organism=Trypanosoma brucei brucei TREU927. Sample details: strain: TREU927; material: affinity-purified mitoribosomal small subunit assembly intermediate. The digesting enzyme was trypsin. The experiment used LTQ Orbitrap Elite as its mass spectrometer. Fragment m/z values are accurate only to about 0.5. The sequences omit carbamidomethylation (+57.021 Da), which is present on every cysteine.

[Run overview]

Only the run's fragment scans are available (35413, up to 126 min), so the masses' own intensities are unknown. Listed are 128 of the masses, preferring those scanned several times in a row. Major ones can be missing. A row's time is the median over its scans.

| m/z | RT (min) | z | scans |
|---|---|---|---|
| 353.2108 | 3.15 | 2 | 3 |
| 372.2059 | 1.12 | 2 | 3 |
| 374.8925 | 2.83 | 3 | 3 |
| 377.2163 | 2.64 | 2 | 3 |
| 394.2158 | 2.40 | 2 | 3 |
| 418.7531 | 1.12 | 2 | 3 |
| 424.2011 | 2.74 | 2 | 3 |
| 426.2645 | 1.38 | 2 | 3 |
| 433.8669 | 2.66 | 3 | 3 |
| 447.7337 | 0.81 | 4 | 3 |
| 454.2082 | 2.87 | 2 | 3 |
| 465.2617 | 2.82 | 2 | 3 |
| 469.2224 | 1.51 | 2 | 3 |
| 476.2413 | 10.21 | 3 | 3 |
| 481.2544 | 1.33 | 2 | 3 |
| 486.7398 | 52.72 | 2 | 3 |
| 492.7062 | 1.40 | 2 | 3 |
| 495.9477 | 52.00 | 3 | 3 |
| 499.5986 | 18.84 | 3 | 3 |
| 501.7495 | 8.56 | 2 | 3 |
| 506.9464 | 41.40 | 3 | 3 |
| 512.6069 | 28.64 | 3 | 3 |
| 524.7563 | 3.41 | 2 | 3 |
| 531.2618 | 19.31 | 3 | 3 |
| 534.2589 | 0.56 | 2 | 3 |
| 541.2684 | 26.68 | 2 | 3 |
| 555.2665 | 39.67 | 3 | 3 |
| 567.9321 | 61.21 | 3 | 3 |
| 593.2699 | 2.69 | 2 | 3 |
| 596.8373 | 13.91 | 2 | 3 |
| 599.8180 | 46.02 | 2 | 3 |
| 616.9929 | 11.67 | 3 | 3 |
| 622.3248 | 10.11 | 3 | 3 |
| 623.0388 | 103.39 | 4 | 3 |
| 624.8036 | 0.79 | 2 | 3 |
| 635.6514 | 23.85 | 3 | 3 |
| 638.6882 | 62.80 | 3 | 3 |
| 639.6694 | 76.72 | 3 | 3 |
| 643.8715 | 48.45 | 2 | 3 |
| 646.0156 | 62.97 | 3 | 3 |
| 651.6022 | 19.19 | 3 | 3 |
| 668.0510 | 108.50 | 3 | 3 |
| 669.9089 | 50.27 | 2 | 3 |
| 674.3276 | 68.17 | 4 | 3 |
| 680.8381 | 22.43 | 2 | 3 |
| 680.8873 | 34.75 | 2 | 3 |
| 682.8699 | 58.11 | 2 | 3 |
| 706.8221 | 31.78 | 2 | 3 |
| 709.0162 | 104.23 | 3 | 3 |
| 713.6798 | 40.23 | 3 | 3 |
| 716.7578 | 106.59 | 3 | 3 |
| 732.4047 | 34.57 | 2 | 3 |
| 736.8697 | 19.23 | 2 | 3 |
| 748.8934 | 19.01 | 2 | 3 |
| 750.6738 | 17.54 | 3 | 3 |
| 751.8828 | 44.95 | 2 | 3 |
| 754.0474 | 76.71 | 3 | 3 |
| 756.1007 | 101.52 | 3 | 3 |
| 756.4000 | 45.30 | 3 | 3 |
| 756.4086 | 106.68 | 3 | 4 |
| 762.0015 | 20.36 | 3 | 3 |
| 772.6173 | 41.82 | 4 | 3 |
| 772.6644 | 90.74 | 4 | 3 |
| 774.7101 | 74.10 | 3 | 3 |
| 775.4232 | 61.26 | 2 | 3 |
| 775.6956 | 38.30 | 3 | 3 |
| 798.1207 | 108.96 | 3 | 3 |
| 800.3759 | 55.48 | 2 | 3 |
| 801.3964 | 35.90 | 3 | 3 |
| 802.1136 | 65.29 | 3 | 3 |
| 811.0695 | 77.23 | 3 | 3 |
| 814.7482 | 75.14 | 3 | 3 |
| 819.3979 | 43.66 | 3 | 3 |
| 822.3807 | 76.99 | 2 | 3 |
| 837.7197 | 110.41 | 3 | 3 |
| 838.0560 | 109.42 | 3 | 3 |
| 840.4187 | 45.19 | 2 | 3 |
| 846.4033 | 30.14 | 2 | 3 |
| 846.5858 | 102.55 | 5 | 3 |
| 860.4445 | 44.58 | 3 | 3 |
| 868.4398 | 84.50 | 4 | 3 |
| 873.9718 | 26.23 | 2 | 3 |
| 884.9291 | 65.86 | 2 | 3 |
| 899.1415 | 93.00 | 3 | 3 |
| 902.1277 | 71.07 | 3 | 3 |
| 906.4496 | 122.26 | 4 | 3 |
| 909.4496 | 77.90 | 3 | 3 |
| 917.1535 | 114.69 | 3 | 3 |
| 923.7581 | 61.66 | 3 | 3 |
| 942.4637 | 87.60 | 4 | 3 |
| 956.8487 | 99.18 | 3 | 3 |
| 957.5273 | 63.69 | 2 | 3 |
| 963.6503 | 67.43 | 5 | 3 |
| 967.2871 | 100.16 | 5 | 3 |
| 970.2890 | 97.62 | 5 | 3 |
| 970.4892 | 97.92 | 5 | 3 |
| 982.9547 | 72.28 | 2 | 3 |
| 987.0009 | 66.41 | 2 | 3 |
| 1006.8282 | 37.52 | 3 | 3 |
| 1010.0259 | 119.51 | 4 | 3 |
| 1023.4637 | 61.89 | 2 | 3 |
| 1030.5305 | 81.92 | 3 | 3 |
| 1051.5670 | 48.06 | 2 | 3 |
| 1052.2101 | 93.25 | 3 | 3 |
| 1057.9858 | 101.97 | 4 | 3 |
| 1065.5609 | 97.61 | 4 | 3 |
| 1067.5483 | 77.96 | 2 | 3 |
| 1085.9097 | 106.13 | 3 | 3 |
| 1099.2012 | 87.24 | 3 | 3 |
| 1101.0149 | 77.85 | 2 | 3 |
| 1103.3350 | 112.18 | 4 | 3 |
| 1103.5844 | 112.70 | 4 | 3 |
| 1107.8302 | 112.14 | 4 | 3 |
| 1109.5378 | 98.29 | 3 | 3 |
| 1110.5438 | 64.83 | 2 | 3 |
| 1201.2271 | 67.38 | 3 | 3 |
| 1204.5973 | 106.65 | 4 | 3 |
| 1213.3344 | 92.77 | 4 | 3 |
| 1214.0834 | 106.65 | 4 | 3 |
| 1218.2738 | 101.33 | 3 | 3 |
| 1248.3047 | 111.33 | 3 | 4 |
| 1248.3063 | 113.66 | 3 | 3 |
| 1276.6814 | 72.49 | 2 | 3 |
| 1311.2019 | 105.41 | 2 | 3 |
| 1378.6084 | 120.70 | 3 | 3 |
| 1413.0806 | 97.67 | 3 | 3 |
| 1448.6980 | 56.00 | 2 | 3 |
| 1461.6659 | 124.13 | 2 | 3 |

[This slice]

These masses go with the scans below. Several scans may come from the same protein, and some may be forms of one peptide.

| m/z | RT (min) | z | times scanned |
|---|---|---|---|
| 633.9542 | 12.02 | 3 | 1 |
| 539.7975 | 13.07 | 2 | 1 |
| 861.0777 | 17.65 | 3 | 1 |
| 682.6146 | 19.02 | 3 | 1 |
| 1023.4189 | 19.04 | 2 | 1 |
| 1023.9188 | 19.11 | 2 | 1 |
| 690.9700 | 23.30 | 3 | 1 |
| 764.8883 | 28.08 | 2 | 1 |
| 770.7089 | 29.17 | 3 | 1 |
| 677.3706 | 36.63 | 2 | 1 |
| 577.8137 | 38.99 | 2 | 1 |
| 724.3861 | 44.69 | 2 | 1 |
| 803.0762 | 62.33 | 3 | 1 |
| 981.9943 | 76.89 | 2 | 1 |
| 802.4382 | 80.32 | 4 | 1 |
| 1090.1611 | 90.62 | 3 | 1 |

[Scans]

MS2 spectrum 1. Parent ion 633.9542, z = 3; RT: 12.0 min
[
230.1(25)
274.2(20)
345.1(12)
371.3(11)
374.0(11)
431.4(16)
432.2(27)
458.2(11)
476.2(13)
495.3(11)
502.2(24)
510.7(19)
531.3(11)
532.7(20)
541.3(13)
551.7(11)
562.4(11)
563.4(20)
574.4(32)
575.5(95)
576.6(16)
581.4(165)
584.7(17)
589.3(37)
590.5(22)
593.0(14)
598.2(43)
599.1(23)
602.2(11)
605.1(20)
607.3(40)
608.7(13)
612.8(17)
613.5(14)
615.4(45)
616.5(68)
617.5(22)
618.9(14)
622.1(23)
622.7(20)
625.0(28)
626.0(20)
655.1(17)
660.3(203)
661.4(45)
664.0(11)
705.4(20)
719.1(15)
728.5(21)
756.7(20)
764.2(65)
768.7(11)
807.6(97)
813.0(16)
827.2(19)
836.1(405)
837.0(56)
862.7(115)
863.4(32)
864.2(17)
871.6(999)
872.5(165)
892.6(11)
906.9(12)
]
First choice: SAAGSAHPGTDENMANIEK (prob. 99%)
Peaks accounted for: 574.4 y5; 728.5 y13^2; 764.2 y14^2; 807.6 y15^2; 836.1 y16^2; 871.6 y17^2; 581.4 y17^3; 230.1 b3; 598.2 b13^2; 862.7 y17-H2O^2; 575.5 y17-H2O^3

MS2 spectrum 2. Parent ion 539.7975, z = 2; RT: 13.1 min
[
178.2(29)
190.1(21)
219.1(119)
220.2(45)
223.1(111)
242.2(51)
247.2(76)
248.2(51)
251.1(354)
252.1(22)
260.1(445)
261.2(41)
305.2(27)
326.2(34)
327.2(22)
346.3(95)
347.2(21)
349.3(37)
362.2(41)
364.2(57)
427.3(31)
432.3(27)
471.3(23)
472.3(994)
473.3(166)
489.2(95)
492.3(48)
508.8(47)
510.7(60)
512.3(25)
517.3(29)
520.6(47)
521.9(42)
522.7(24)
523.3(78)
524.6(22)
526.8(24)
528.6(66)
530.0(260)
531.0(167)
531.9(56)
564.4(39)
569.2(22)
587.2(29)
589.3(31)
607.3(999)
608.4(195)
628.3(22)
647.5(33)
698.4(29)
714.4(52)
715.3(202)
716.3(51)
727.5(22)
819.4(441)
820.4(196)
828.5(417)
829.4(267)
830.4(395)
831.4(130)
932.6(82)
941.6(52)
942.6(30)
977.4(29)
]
First choice: HLLQDPDIK (prob. 99%)
Peaks accounted for: 260.1 y2; 472.3 y4; 587.2 y5; 715.3 y6; 828.5 y7; 941.6 y8; 251.1 b2; 364.2 b3; 492.3 b4; 607.3 b5; 819.4 b7; 932.6 b8; 242.2 y2-H2O; 569.2 y5-H2O; 698.4 y6-NH3; 346.3 b3-H2O; 589.3 b5-H2O; 223.1 a2; 473.3 y4 iso1; 608.4 b5 iso1; 716.3 y6 iso1; 820.4 b7 iso1; 829.4 y7 iso1; 942.6 y8 iso1

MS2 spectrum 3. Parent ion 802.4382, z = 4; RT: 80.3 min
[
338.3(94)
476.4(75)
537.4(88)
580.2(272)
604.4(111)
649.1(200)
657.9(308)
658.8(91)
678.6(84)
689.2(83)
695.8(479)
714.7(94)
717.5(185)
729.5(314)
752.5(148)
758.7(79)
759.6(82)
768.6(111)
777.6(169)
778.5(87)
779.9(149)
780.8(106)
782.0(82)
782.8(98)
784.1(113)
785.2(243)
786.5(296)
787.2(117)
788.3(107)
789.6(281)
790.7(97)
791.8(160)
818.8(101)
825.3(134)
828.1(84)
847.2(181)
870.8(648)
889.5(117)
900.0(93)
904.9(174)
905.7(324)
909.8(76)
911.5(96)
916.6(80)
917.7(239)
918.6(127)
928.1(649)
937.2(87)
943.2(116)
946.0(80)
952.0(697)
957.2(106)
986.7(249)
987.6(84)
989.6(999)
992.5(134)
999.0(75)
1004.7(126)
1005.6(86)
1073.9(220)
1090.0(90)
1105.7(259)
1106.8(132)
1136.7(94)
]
First choice: QLIAGDAGFRHEVSTVLGHLTSTVLQIESK (prob. 95%)
Peaks accounted for: 476.4 y4; 604.4 y5; 717.5 y6; 1004.7 y9; 1105.7 y10; 678.6 y12^2; 1090.0 y20^2; 828.1 y22^3; 847.2 y23^3; 870.8 y24^3; 928.1 y26^3; 952.0 y27^3; 989.6 y28^3; 338.3 b3-NH3; 917.7 y8 or b18-H2O^2; 1005.6 y9 iso1; 1106.8 y10 iso1

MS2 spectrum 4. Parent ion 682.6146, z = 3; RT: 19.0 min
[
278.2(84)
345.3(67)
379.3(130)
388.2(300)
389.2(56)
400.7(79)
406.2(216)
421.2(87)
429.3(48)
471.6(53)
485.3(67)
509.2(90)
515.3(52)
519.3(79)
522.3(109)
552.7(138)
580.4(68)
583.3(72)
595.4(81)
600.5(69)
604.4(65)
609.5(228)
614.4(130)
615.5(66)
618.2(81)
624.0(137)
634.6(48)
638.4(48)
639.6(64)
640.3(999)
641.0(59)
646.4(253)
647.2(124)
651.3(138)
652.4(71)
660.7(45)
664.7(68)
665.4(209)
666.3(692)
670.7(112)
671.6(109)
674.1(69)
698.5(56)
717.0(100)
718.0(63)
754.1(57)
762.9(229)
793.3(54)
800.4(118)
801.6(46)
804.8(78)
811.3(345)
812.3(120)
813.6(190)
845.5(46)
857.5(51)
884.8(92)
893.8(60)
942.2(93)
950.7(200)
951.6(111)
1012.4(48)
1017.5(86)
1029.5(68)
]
First choice: RTVQEWGCSMCETCNK (prob. 99%)
Peaks accounted for: 421.2 y3; 522.3 y4; 651.3 y5; 811.3 y6; 406.2 y6^2; 1029.5 y8; 515.3 y8^2; 595.4 y9^2; 624.0 y10^2; 717.0 y11^2; 845.5 y13^2; 485.3 b4; 614.4 b5; 800.4 b6; 400.7 b6^2; 857.5 b7; 429.3 b7^2; 1017.5 b8; 509.2 b8^2; 552.7 b9^2; 618.2 b10^2; 698.5 b11^2; 762.9 b12^2; 813.6 b13^2; 950.7 b15^2; 793.3 y6-H2O; 1012.4 y8-NH3; 609.5 b10-H2O^2; 615.5 b5 iso1; 652.4 y5 iso1; 801.6 b6 iso1; 812.3 y6 iso1

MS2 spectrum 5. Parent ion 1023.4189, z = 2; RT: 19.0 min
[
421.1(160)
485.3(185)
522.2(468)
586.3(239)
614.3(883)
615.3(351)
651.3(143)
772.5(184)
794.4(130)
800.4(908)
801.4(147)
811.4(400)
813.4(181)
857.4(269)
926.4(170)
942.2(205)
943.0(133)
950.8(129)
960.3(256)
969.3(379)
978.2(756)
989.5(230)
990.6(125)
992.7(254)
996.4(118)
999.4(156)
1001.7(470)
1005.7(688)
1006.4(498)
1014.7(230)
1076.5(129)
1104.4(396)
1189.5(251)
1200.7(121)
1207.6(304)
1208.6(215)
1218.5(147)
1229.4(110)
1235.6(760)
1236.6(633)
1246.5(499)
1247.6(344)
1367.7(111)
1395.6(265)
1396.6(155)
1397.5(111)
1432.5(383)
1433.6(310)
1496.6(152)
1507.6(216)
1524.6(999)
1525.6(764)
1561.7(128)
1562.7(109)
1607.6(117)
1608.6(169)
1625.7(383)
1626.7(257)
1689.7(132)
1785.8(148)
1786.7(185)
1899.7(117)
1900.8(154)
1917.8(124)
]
The same neutral mass as scan 4, at another charge and at about the same time. Shared peaks include that scan's b5, b6, b7, b13^2, y3, y4, y5 and y6.
First choice: RTVQEWGCSMCETCNK (prob. 99%)
Peaks accounted for: 421.1 y3; 522.2 y4; 651.3 y5; 811.4 y6; 1189.5 y9; 1246.5 y10; 1432.5 y11; 1561.7 y12; 1689.7 y13; 485.3 b4; 614.3 b5; 800.4 b6; 857.4 b7; 1104.4 b9; 1235.6 b10; 1395.6 b11; 1524.6 b12; 1625.7 b13; 813.4 b13^2; 1785.8 b14; 1899.7 b15; 1229.4 y10-NH3; 999.4 b8-H2O; 1218.5 b10-NH3; 1507.6 b12-NH3; 1607.6 b13-H2O; 1608.6 b13-NH3; 586.3 a5; 1076.5 a9; 1496.6 a12; 772.5 a6 or y12-H2O^2; 1014.7 precursor-H2O^2; 615.3 b5 iso1; 801.4 b6 iso1; 1236.6 b10 iso1; 1247.6 y10 iso1; 1396.6 b11 iso1; 1433.6 y11 iso1; 1525.6 b12 iso1; 1562.7 y12 iso1; 1626.7 b13 iso1; 1786.7 b14 iso1; 1900.8 b15 iso1

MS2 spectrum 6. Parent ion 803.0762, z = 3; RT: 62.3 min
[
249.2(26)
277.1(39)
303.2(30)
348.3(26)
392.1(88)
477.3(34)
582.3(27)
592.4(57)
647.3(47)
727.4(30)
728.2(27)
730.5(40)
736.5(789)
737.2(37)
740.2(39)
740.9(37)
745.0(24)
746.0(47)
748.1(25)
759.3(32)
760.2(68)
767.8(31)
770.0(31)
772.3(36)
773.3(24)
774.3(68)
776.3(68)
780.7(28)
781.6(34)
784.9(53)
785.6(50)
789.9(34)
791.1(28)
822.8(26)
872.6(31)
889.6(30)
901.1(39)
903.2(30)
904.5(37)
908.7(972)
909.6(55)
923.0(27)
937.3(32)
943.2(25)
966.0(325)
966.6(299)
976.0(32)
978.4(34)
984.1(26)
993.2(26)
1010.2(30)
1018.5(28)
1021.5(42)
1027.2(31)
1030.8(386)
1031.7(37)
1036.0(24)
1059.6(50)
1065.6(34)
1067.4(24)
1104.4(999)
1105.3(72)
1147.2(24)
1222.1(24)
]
First choice: SIFEDPEASDNDRFVALQLIK (prob. 90%)
Peaks accounted for: 908.7 y16^2; 966.0 y17^2; 1030.8 y18^2; 1104.4 y19^2; 736.5 y19^3; 348.3 b3; 477.3 b4; 592.4 b5

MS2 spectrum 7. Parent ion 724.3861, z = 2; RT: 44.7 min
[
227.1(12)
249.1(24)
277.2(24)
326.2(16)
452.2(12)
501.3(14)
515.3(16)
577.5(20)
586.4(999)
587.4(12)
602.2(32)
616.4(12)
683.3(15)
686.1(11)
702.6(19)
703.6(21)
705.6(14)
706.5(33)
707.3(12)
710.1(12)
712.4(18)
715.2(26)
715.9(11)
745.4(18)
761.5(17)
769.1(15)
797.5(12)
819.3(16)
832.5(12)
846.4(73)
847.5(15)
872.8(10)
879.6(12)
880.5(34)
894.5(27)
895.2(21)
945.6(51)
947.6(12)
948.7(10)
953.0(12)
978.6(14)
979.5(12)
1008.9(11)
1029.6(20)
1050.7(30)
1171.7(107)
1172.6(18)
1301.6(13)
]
First choice: YLPEVTEDQLLK (prob. 99%)
Peaks accounted for: 846.4 y7; 945.6 y8; 1171.7 y10; 586.4 y10^2; 277.2 b2; 602.2 b5; 703.6 b6; 577.5 y10-H2O^2; 249.1 a2; 847.5 y7 iso1; 1172.6 y10 iso1

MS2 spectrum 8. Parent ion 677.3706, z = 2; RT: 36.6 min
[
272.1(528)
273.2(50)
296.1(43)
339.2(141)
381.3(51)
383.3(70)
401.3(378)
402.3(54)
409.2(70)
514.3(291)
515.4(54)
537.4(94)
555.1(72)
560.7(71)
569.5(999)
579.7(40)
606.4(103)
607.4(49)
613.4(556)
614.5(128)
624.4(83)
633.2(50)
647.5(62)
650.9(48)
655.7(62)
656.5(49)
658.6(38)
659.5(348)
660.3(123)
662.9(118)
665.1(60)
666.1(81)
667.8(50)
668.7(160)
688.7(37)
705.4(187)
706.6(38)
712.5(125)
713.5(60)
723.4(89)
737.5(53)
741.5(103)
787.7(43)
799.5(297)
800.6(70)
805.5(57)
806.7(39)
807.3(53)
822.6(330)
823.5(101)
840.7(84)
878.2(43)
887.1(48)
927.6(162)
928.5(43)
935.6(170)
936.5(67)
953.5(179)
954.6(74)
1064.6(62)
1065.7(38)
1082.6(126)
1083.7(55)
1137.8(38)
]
First choice: ESPIQSVVLEPR (prob. 99%)
Peaks accounted for: 272.1 y2; 401.3 y3; 514.3 y4; 613.4 y5; 712.5 y6; 799.5 y7; 927.6 y8; 1137.8 y10; 569.5 y10^2; 741.5 b7; 840.7 b8; 953.5 b9; 1082.6 b10; 383.3 y3-H2O; 296.1 b3-H2O; 409.2 b4-H2O; 537.4 b5-H2O; 624.4 b6-H2O; 723.4 b7-H2O; 822.6 b8-H2O; 935.6 b9-H2O; 1064.6 b10-H2O; 668.7 precursor-H2O^2; 402.3 y3 iso1; 515.4 y4 iso1; 614.5 y5 iso1; 800.6 y7 iso1; 823.5 b8-H2O iso1; 928.5 y8 iso1; 954.6 b9 iso1; 1083.7 b10 iso1

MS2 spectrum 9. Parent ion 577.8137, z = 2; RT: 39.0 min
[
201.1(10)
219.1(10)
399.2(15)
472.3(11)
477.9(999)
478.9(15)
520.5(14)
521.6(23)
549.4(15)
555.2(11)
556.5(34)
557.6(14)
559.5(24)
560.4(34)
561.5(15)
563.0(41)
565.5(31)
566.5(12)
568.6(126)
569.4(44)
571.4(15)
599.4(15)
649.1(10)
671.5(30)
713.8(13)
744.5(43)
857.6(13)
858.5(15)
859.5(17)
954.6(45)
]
First choice: LSPWDPVGGVK (prob. 99%)
Peaks accounted for: 556.5 y6; 671.5 y7; 954.6 y9; 477.9 y9^2; 521.6 y10^2; 599.4 b5; 568.6 precursor-H2O^2; 557.6 y6 iso1

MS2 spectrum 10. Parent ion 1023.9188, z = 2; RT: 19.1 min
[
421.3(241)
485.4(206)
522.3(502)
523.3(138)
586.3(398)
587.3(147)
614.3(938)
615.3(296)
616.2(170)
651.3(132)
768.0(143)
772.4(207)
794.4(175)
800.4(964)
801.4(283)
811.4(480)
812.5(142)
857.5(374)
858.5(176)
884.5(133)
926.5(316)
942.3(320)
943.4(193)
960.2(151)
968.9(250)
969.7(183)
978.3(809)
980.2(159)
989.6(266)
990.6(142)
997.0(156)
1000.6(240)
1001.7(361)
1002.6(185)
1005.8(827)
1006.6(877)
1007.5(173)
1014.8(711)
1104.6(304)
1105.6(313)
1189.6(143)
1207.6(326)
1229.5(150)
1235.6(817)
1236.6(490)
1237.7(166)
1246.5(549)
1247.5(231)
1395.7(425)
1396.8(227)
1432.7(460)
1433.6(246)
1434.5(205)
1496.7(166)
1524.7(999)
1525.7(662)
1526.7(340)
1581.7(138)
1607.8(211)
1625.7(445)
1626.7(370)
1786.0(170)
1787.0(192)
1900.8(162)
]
First choice: RTVQEWGCSMCETCNK isolated at M+1 (prob. 99%)
Peaks accounted for: 421.3 y3; 522.3 y4; 651.3 y5; 811.4 y6; 942.3 y7; 1189.6 y9; 1246.5 y10; 1432.7 y11; 485.4 b4; 614.3 b5; 800.4 b6; 857.5 b7; 1104.6 b9; 1235.6 b10; 1395.7 b11; 1524.7 b12; 1625.7 b13; 794.4 y6-NH3; 1229.5 y10-NH3; 1000.6 b8-NH3; 772.4 a6; 1496.7 a12; 1014.8 precursor-H2O^2; 523.3 y4 iso1; 615.3 b5 iso1; 801.4 b6 iso1; 812.5 y6 iso1; 858.5 b7 iso1; 943.4 y7 iso1; 1236.6 b10 iso1; 1247.5 y10 iso1; 1396.8 b11 iso1; 1433.6 y11 iso1; 1525.7 b12 iso1; 1626.7 b13 iso1

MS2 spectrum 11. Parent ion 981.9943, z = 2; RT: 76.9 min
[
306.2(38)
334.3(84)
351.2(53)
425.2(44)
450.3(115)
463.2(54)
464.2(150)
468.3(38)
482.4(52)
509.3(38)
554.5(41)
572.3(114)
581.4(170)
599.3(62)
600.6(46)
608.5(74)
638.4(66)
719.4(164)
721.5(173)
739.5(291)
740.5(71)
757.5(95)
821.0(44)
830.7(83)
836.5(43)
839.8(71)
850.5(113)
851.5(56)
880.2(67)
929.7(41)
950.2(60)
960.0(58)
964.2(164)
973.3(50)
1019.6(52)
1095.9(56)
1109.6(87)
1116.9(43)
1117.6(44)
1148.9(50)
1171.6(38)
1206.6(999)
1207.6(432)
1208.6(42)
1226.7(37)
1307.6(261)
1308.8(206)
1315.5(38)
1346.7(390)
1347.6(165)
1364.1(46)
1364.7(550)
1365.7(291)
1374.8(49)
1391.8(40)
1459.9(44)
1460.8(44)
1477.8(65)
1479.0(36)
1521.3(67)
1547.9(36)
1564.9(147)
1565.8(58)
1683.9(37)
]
First choice: VSVLSLGTPCVMFFYSR (prob. 99%)
Peaks accounted for: 425.2 y3; 572.3 y4; 719.4 y5; 850.5 y6; 1109.6 y8; 1206.6 y9; 1307.6 y10; 1364.7 y11; 1477.8 y12; 1564.9 y13; 599.3 b6; 757.5 b8; 1391.8 b13; 554.5 y4-H2O; 1346.7 y11-H2O; 1459.9 y12-H2O; 1460.8 y12-NH3; 1547.9 y13-NH3; 830.7 y14-H2O^2; 468.3 b5-H2O; 581.4 b6-H2O; 638.4 b7-H2O; 836.5 b9-H2O; 1226.7 b12-H2O; 1683.9 b15-H2O; 739.5 b8-H2O or y12^2; 973.3 precursor-H2O^2; 851.5 y6 iso1; 1207.6 y9 iso1; 1347.6 y11-H2O iso1; 1365.7 y11 iso1; 1565.8 y13 iso1

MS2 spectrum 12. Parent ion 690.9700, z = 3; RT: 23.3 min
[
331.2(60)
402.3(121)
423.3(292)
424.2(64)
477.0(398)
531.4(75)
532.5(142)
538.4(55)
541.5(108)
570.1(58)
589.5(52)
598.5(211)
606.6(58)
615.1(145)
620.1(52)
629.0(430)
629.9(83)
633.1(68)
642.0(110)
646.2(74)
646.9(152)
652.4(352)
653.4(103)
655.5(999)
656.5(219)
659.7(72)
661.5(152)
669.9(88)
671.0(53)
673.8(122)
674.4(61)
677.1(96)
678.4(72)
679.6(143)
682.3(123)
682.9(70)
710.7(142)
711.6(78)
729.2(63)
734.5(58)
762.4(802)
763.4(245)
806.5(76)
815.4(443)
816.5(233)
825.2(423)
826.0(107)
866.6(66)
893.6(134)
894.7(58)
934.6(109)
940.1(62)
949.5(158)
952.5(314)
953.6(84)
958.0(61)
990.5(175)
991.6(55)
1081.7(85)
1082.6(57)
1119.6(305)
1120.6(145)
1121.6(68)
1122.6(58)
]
First choice: REPYSEPMEHYNDTFR (prob. 99%)
Peaks accounted for: 423.3 y3; 538.4 y4; 652.4 y5; 815.4 y6; 952.5 y7; 477.0 y7^2; 1081.7 y8; 541.5 y8^2; 655.5 y10^2; 893.6 y14^2; 958.0 y15^2; 762.4 b6; 990.5 b8; 1119.6 b9; 629.0 b10^2; 825.2 b13^2; 532.5 y8-H2O^2; 940.1 b15-H2O^2; 424.2 y3 iso1; 653.4 y5 iso1; 816.5 y6 iso1; 953.6 y7 iso1; 991.6 b8 iso1; 1082.6 y8 iso1; 1120.6 b9 iso1

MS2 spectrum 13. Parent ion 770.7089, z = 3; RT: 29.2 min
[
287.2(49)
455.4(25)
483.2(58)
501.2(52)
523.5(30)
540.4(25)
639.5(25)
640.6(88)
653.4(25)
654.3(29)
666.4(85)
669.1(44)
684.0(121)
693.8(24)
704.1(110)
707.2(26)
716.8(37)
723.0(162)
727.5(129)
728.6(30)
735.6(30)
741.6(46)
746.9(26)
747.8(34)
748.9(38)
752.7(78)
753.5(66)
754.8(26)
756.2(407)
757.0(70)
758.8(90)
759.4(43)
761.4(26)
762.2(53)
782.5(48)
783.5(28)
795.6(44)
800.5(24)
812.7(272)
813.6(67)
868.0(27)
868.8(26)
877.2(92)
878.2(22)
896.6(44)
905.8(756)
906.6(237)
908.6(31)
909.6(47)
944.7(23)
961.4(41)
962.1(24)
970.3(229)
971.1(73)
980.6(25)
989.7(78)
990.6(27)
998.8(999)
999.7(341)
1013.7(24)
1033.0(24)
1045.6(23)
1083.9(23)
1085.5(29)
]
First choice: SGGLGEGELGSSPHHLSLEQYR (prob. 99%)
Peaks accounted for: 908.6 y7; 1045.6 y8; 640.6 y10^2; 684.0 y11^2; 727.5 y12^2; 756.2 y13^2; 812.7 y14^2; 877.2 y15^2; 905.8 y16^2; 970.3 y17^2; 998.8 y18^2; 666.4 y18^3; 704.1 y19^3; 723.0 y20^3; 501.2 b6; 800.5 b9; 758.8 b16^2; 483.2 b6-H2O

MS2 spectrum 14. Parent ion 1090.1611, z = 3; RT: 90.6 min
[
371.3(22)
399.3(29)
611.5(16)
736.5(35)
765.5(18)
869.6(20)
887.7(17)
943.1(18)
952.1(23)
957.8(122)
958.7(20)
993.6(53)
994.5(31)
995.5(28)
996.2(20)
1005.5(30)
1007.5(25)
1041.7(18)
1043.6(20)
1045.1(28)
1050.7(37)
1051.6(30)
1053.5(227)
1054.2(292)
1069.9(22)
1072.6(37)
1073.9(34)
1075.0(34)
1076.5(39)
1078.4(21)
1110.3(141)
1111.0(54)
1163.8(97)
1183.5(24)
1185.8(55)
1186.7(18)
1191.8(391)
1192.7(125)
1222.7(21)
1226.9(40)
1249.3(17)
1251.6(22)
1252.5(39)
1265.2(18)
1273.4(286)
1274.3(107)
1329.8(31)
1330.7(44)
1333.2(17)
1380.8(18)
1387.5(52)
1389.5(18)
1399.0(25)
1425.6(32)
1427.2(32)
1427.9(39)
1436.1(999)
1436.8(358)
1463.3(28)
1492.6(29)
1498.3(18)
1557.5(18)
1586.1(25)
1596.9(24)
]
First choice: VGELPDLYYIPNYISEEEEQEMMEAVR with a sodium ion in place of a proton (+21.982 Da) (unlocalised) (prob. 40%)
Peaks accounted for: 736.5 y6; 993.6 y8; 1251.6 y10; 1380.8 y11; 1053.5 y17^2; 1110.3 y18^2; 1191.8 y19^2; 1273.4 y20^2; 1329.8 y21^2; 1387.5 y22^2; 1436.1 y23^2; 1492.6 y24^2; 399.3 b4; 611.5 b6; 887.7 b8; 1050.7 b9; 1163.8 b10; 994.5 y8 iso1; 1051.6 b9 iso1

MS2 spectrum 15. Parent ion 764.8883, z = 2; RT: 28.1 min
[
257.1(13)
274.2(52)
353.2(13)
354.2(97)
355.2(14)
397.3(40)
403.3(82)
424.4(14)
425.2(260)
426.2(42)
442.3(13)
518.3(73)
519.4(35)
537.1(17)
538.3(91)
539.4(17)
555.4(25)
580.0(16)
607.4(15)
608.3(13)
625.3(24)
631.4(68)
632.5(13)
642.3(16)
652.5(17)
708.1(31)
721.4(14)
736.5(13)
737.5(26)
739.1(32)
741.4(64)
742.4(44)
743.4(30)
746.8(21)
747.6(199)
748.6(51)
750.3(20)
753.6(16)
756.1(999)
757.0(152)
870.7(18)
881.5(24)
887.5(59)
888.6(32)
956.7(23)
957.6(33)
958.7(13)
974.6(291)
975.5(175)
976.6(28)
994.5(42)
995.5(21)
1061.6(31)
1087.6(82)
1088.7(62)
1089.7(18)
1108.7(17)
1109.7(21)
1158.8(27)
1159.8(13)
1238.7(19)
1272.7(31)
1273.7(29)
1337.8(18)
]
First choice: QQNALSQQLDEVR (prob. 99%)
Peaks accounted for: 274.2 y2; 403.3 y3; 518.3 y4; 631.4 y5; 887.5 y7; 974.6 y8; 1087.6 y9; 1272.7 y11; 555.4 b5; 741.4 y6-H2O; 957.6 y8-NH3; 353.2 b3-H2O; 354.2 b3-NH3; 425.2 b4-NH3; 538.3 b5-NH3; 625.3 b6-NH3; 881.5 b8-NH3; 994.5 b9-NH3; 756.1 precursor-H2O^2; 355.2 b3-NH3 iso1; 426.2 b4-NH3 iso1; 539.4 b5-NH3 iso1; 632.5 y5 iso1; 888.6 y7 iso1; 958.7 y8-NH3 iso1; 975.5 y8 iso1; 995.5 b9-NH3 iso1; 1088.7 y9 iso1; 1273.7 y11 iso1

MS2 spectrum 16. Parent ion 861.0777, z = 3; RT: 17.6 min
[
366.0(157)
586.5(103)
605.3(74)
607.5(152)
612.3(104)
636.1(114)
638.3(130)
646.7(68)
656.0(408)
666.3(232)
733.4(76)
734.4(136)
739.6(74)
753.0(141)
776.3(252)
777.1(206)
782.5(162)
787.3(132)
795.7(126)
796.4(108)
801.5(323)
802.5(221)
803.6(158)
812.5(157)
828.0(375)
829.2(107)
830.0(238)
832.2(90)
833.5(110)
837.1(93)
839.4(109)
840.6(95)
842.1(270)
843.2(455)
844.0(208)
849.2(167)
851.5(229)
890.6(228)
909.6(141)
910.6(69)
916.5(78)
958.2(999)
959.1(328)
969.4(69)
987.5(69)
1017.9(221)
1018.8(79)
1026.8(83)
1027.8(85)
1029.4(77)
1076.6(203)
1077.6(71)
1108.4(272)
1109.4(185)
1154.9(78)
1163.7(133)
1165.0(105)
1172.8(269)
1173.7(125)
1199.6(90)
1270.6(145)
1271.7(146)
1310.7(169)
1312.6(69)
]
First choice: VHEYHPHEGIAPHCDGPIYVPR isolated at M+1 (prob. 99%)
Peaks accounted for: 801.5 y7; 916.5 y8; 1076.6 y9; 607.5 y10^2; 1310.7 y11; 656.0 y11^2; 909.6 y16^2; 958.2 y17^2; 1026.8 y18^2; 1172.8 y20^2; 828.0 y21^3; 666.3 b5; 1029.4 b8; 1199.6 b10; 1270.6 b11; 636.1 b11^2; 753.0 b13^2; 890.6 b15^2; 1154.9 b20^2; 646.7 y11-H2O^2; 1163.7 y20-H2O^2; 638.3 a5; 1077.6 y9 iso1; 1271.7 b11 iso1

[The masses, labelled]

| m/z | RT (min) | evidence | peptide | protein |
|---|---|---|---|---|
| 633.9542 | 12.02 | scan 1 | SAAGSAHPGTDENMANIEK | Fe2OG dioxygenase domain-containing protein (Q383I2) |
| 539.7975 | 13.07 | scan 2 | HLLQDPDIK | Fe2OG dioxygenase domain-containing protein (Q383I2) |
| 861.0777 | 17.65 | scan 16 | VHEYHPHEGIAPHCDGPIYVPR isolated at M+1 | Fe2OG dioxygenase domain-containing protein (Q383I2) |
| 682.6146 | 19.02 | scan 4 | RTVQEWGCSMCETCNK | Fe2OG dioxygenase domain-containing protein (Q383I2) |
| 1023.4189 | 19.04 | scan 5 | RTVQEWGCSMCETCNK | Fe2OG dioxygenase domain-containing protein (Q383I2) |
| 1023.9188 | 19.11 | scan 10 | RTVQEWGCSMCETCNK isolated at M+1 | Fe2OG dioxygenase domain-containing protein (Q383I2) |
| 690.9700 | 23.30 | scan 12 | REPYSEPMEHYNDTFR | Fe2OG dioxygenase domain-containing protein (Q383I2) |
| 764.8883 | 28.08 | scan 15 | QQNALSQQLDEVR | Fe2OG dioxygenase domain-containing protein (Q383I2) |
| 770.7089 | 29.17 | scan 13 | SGGLGEGELGSSPHHLSLEQYR | Fe2OG dioxygenase domain-containing protein (Q383I2) |
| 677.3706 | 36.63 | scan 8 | ESPIQSVVLEPR | Fe2OG dioxygenase domain-containing protein (Q383I2) |
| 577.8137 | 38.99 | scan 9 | LSPWDPVGGVK | Fe2OG dioxygenase domain-containing protein (Q383I2) |
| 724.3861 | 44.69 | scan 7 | YLPEVTEDQLLK | fumarate hydratase (Q385R3) |
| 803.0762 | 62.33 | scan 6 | SIFEDPEASDNDRFVALQLIK | fumarate hydratase (Q385R3) |
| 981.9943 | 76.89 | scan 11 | VSVLSLGTPCVMFFYSR | Fe2OG dioxygenase domain-containing protein (Q383I2) |
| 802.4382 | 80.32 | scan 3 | QLIAGDAGFRHEVSTVLGHLTSTVLQIESK | Fe2OG dioxygenase domain-containing protein (Q383I2) |
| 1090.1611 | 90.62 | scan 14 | VGELPDLYYIPNYISEEEEQEMMEAVR + a sodium ion in place of a proton (+21.982 Da) (site open) (only a guess) | Fe2OG dioxygenase domain-containing protein (Q383I2), if the peptide is right |

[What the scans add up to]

- Scans 1, 2, 3, 4, 5, 8, 9, 10, 11, 12, 13, 15 and 16: 11 peptides of Fe2OG dioxygenase domain-containing protein (Tb11.01.2740, Q383I2). These scans cover residues 205-215, 254-275, 315-330, 366-420, 428-439, 476-484, 561-579 and 587-629 of its 650 residues. Scan 14 may belong here too.
- Scans 6 and 7: 2 peptides of fumarate hydratase (Tb11.02.2700, Q385R3). These scans cover residues 86-106 and 360-371 of its 555 residues.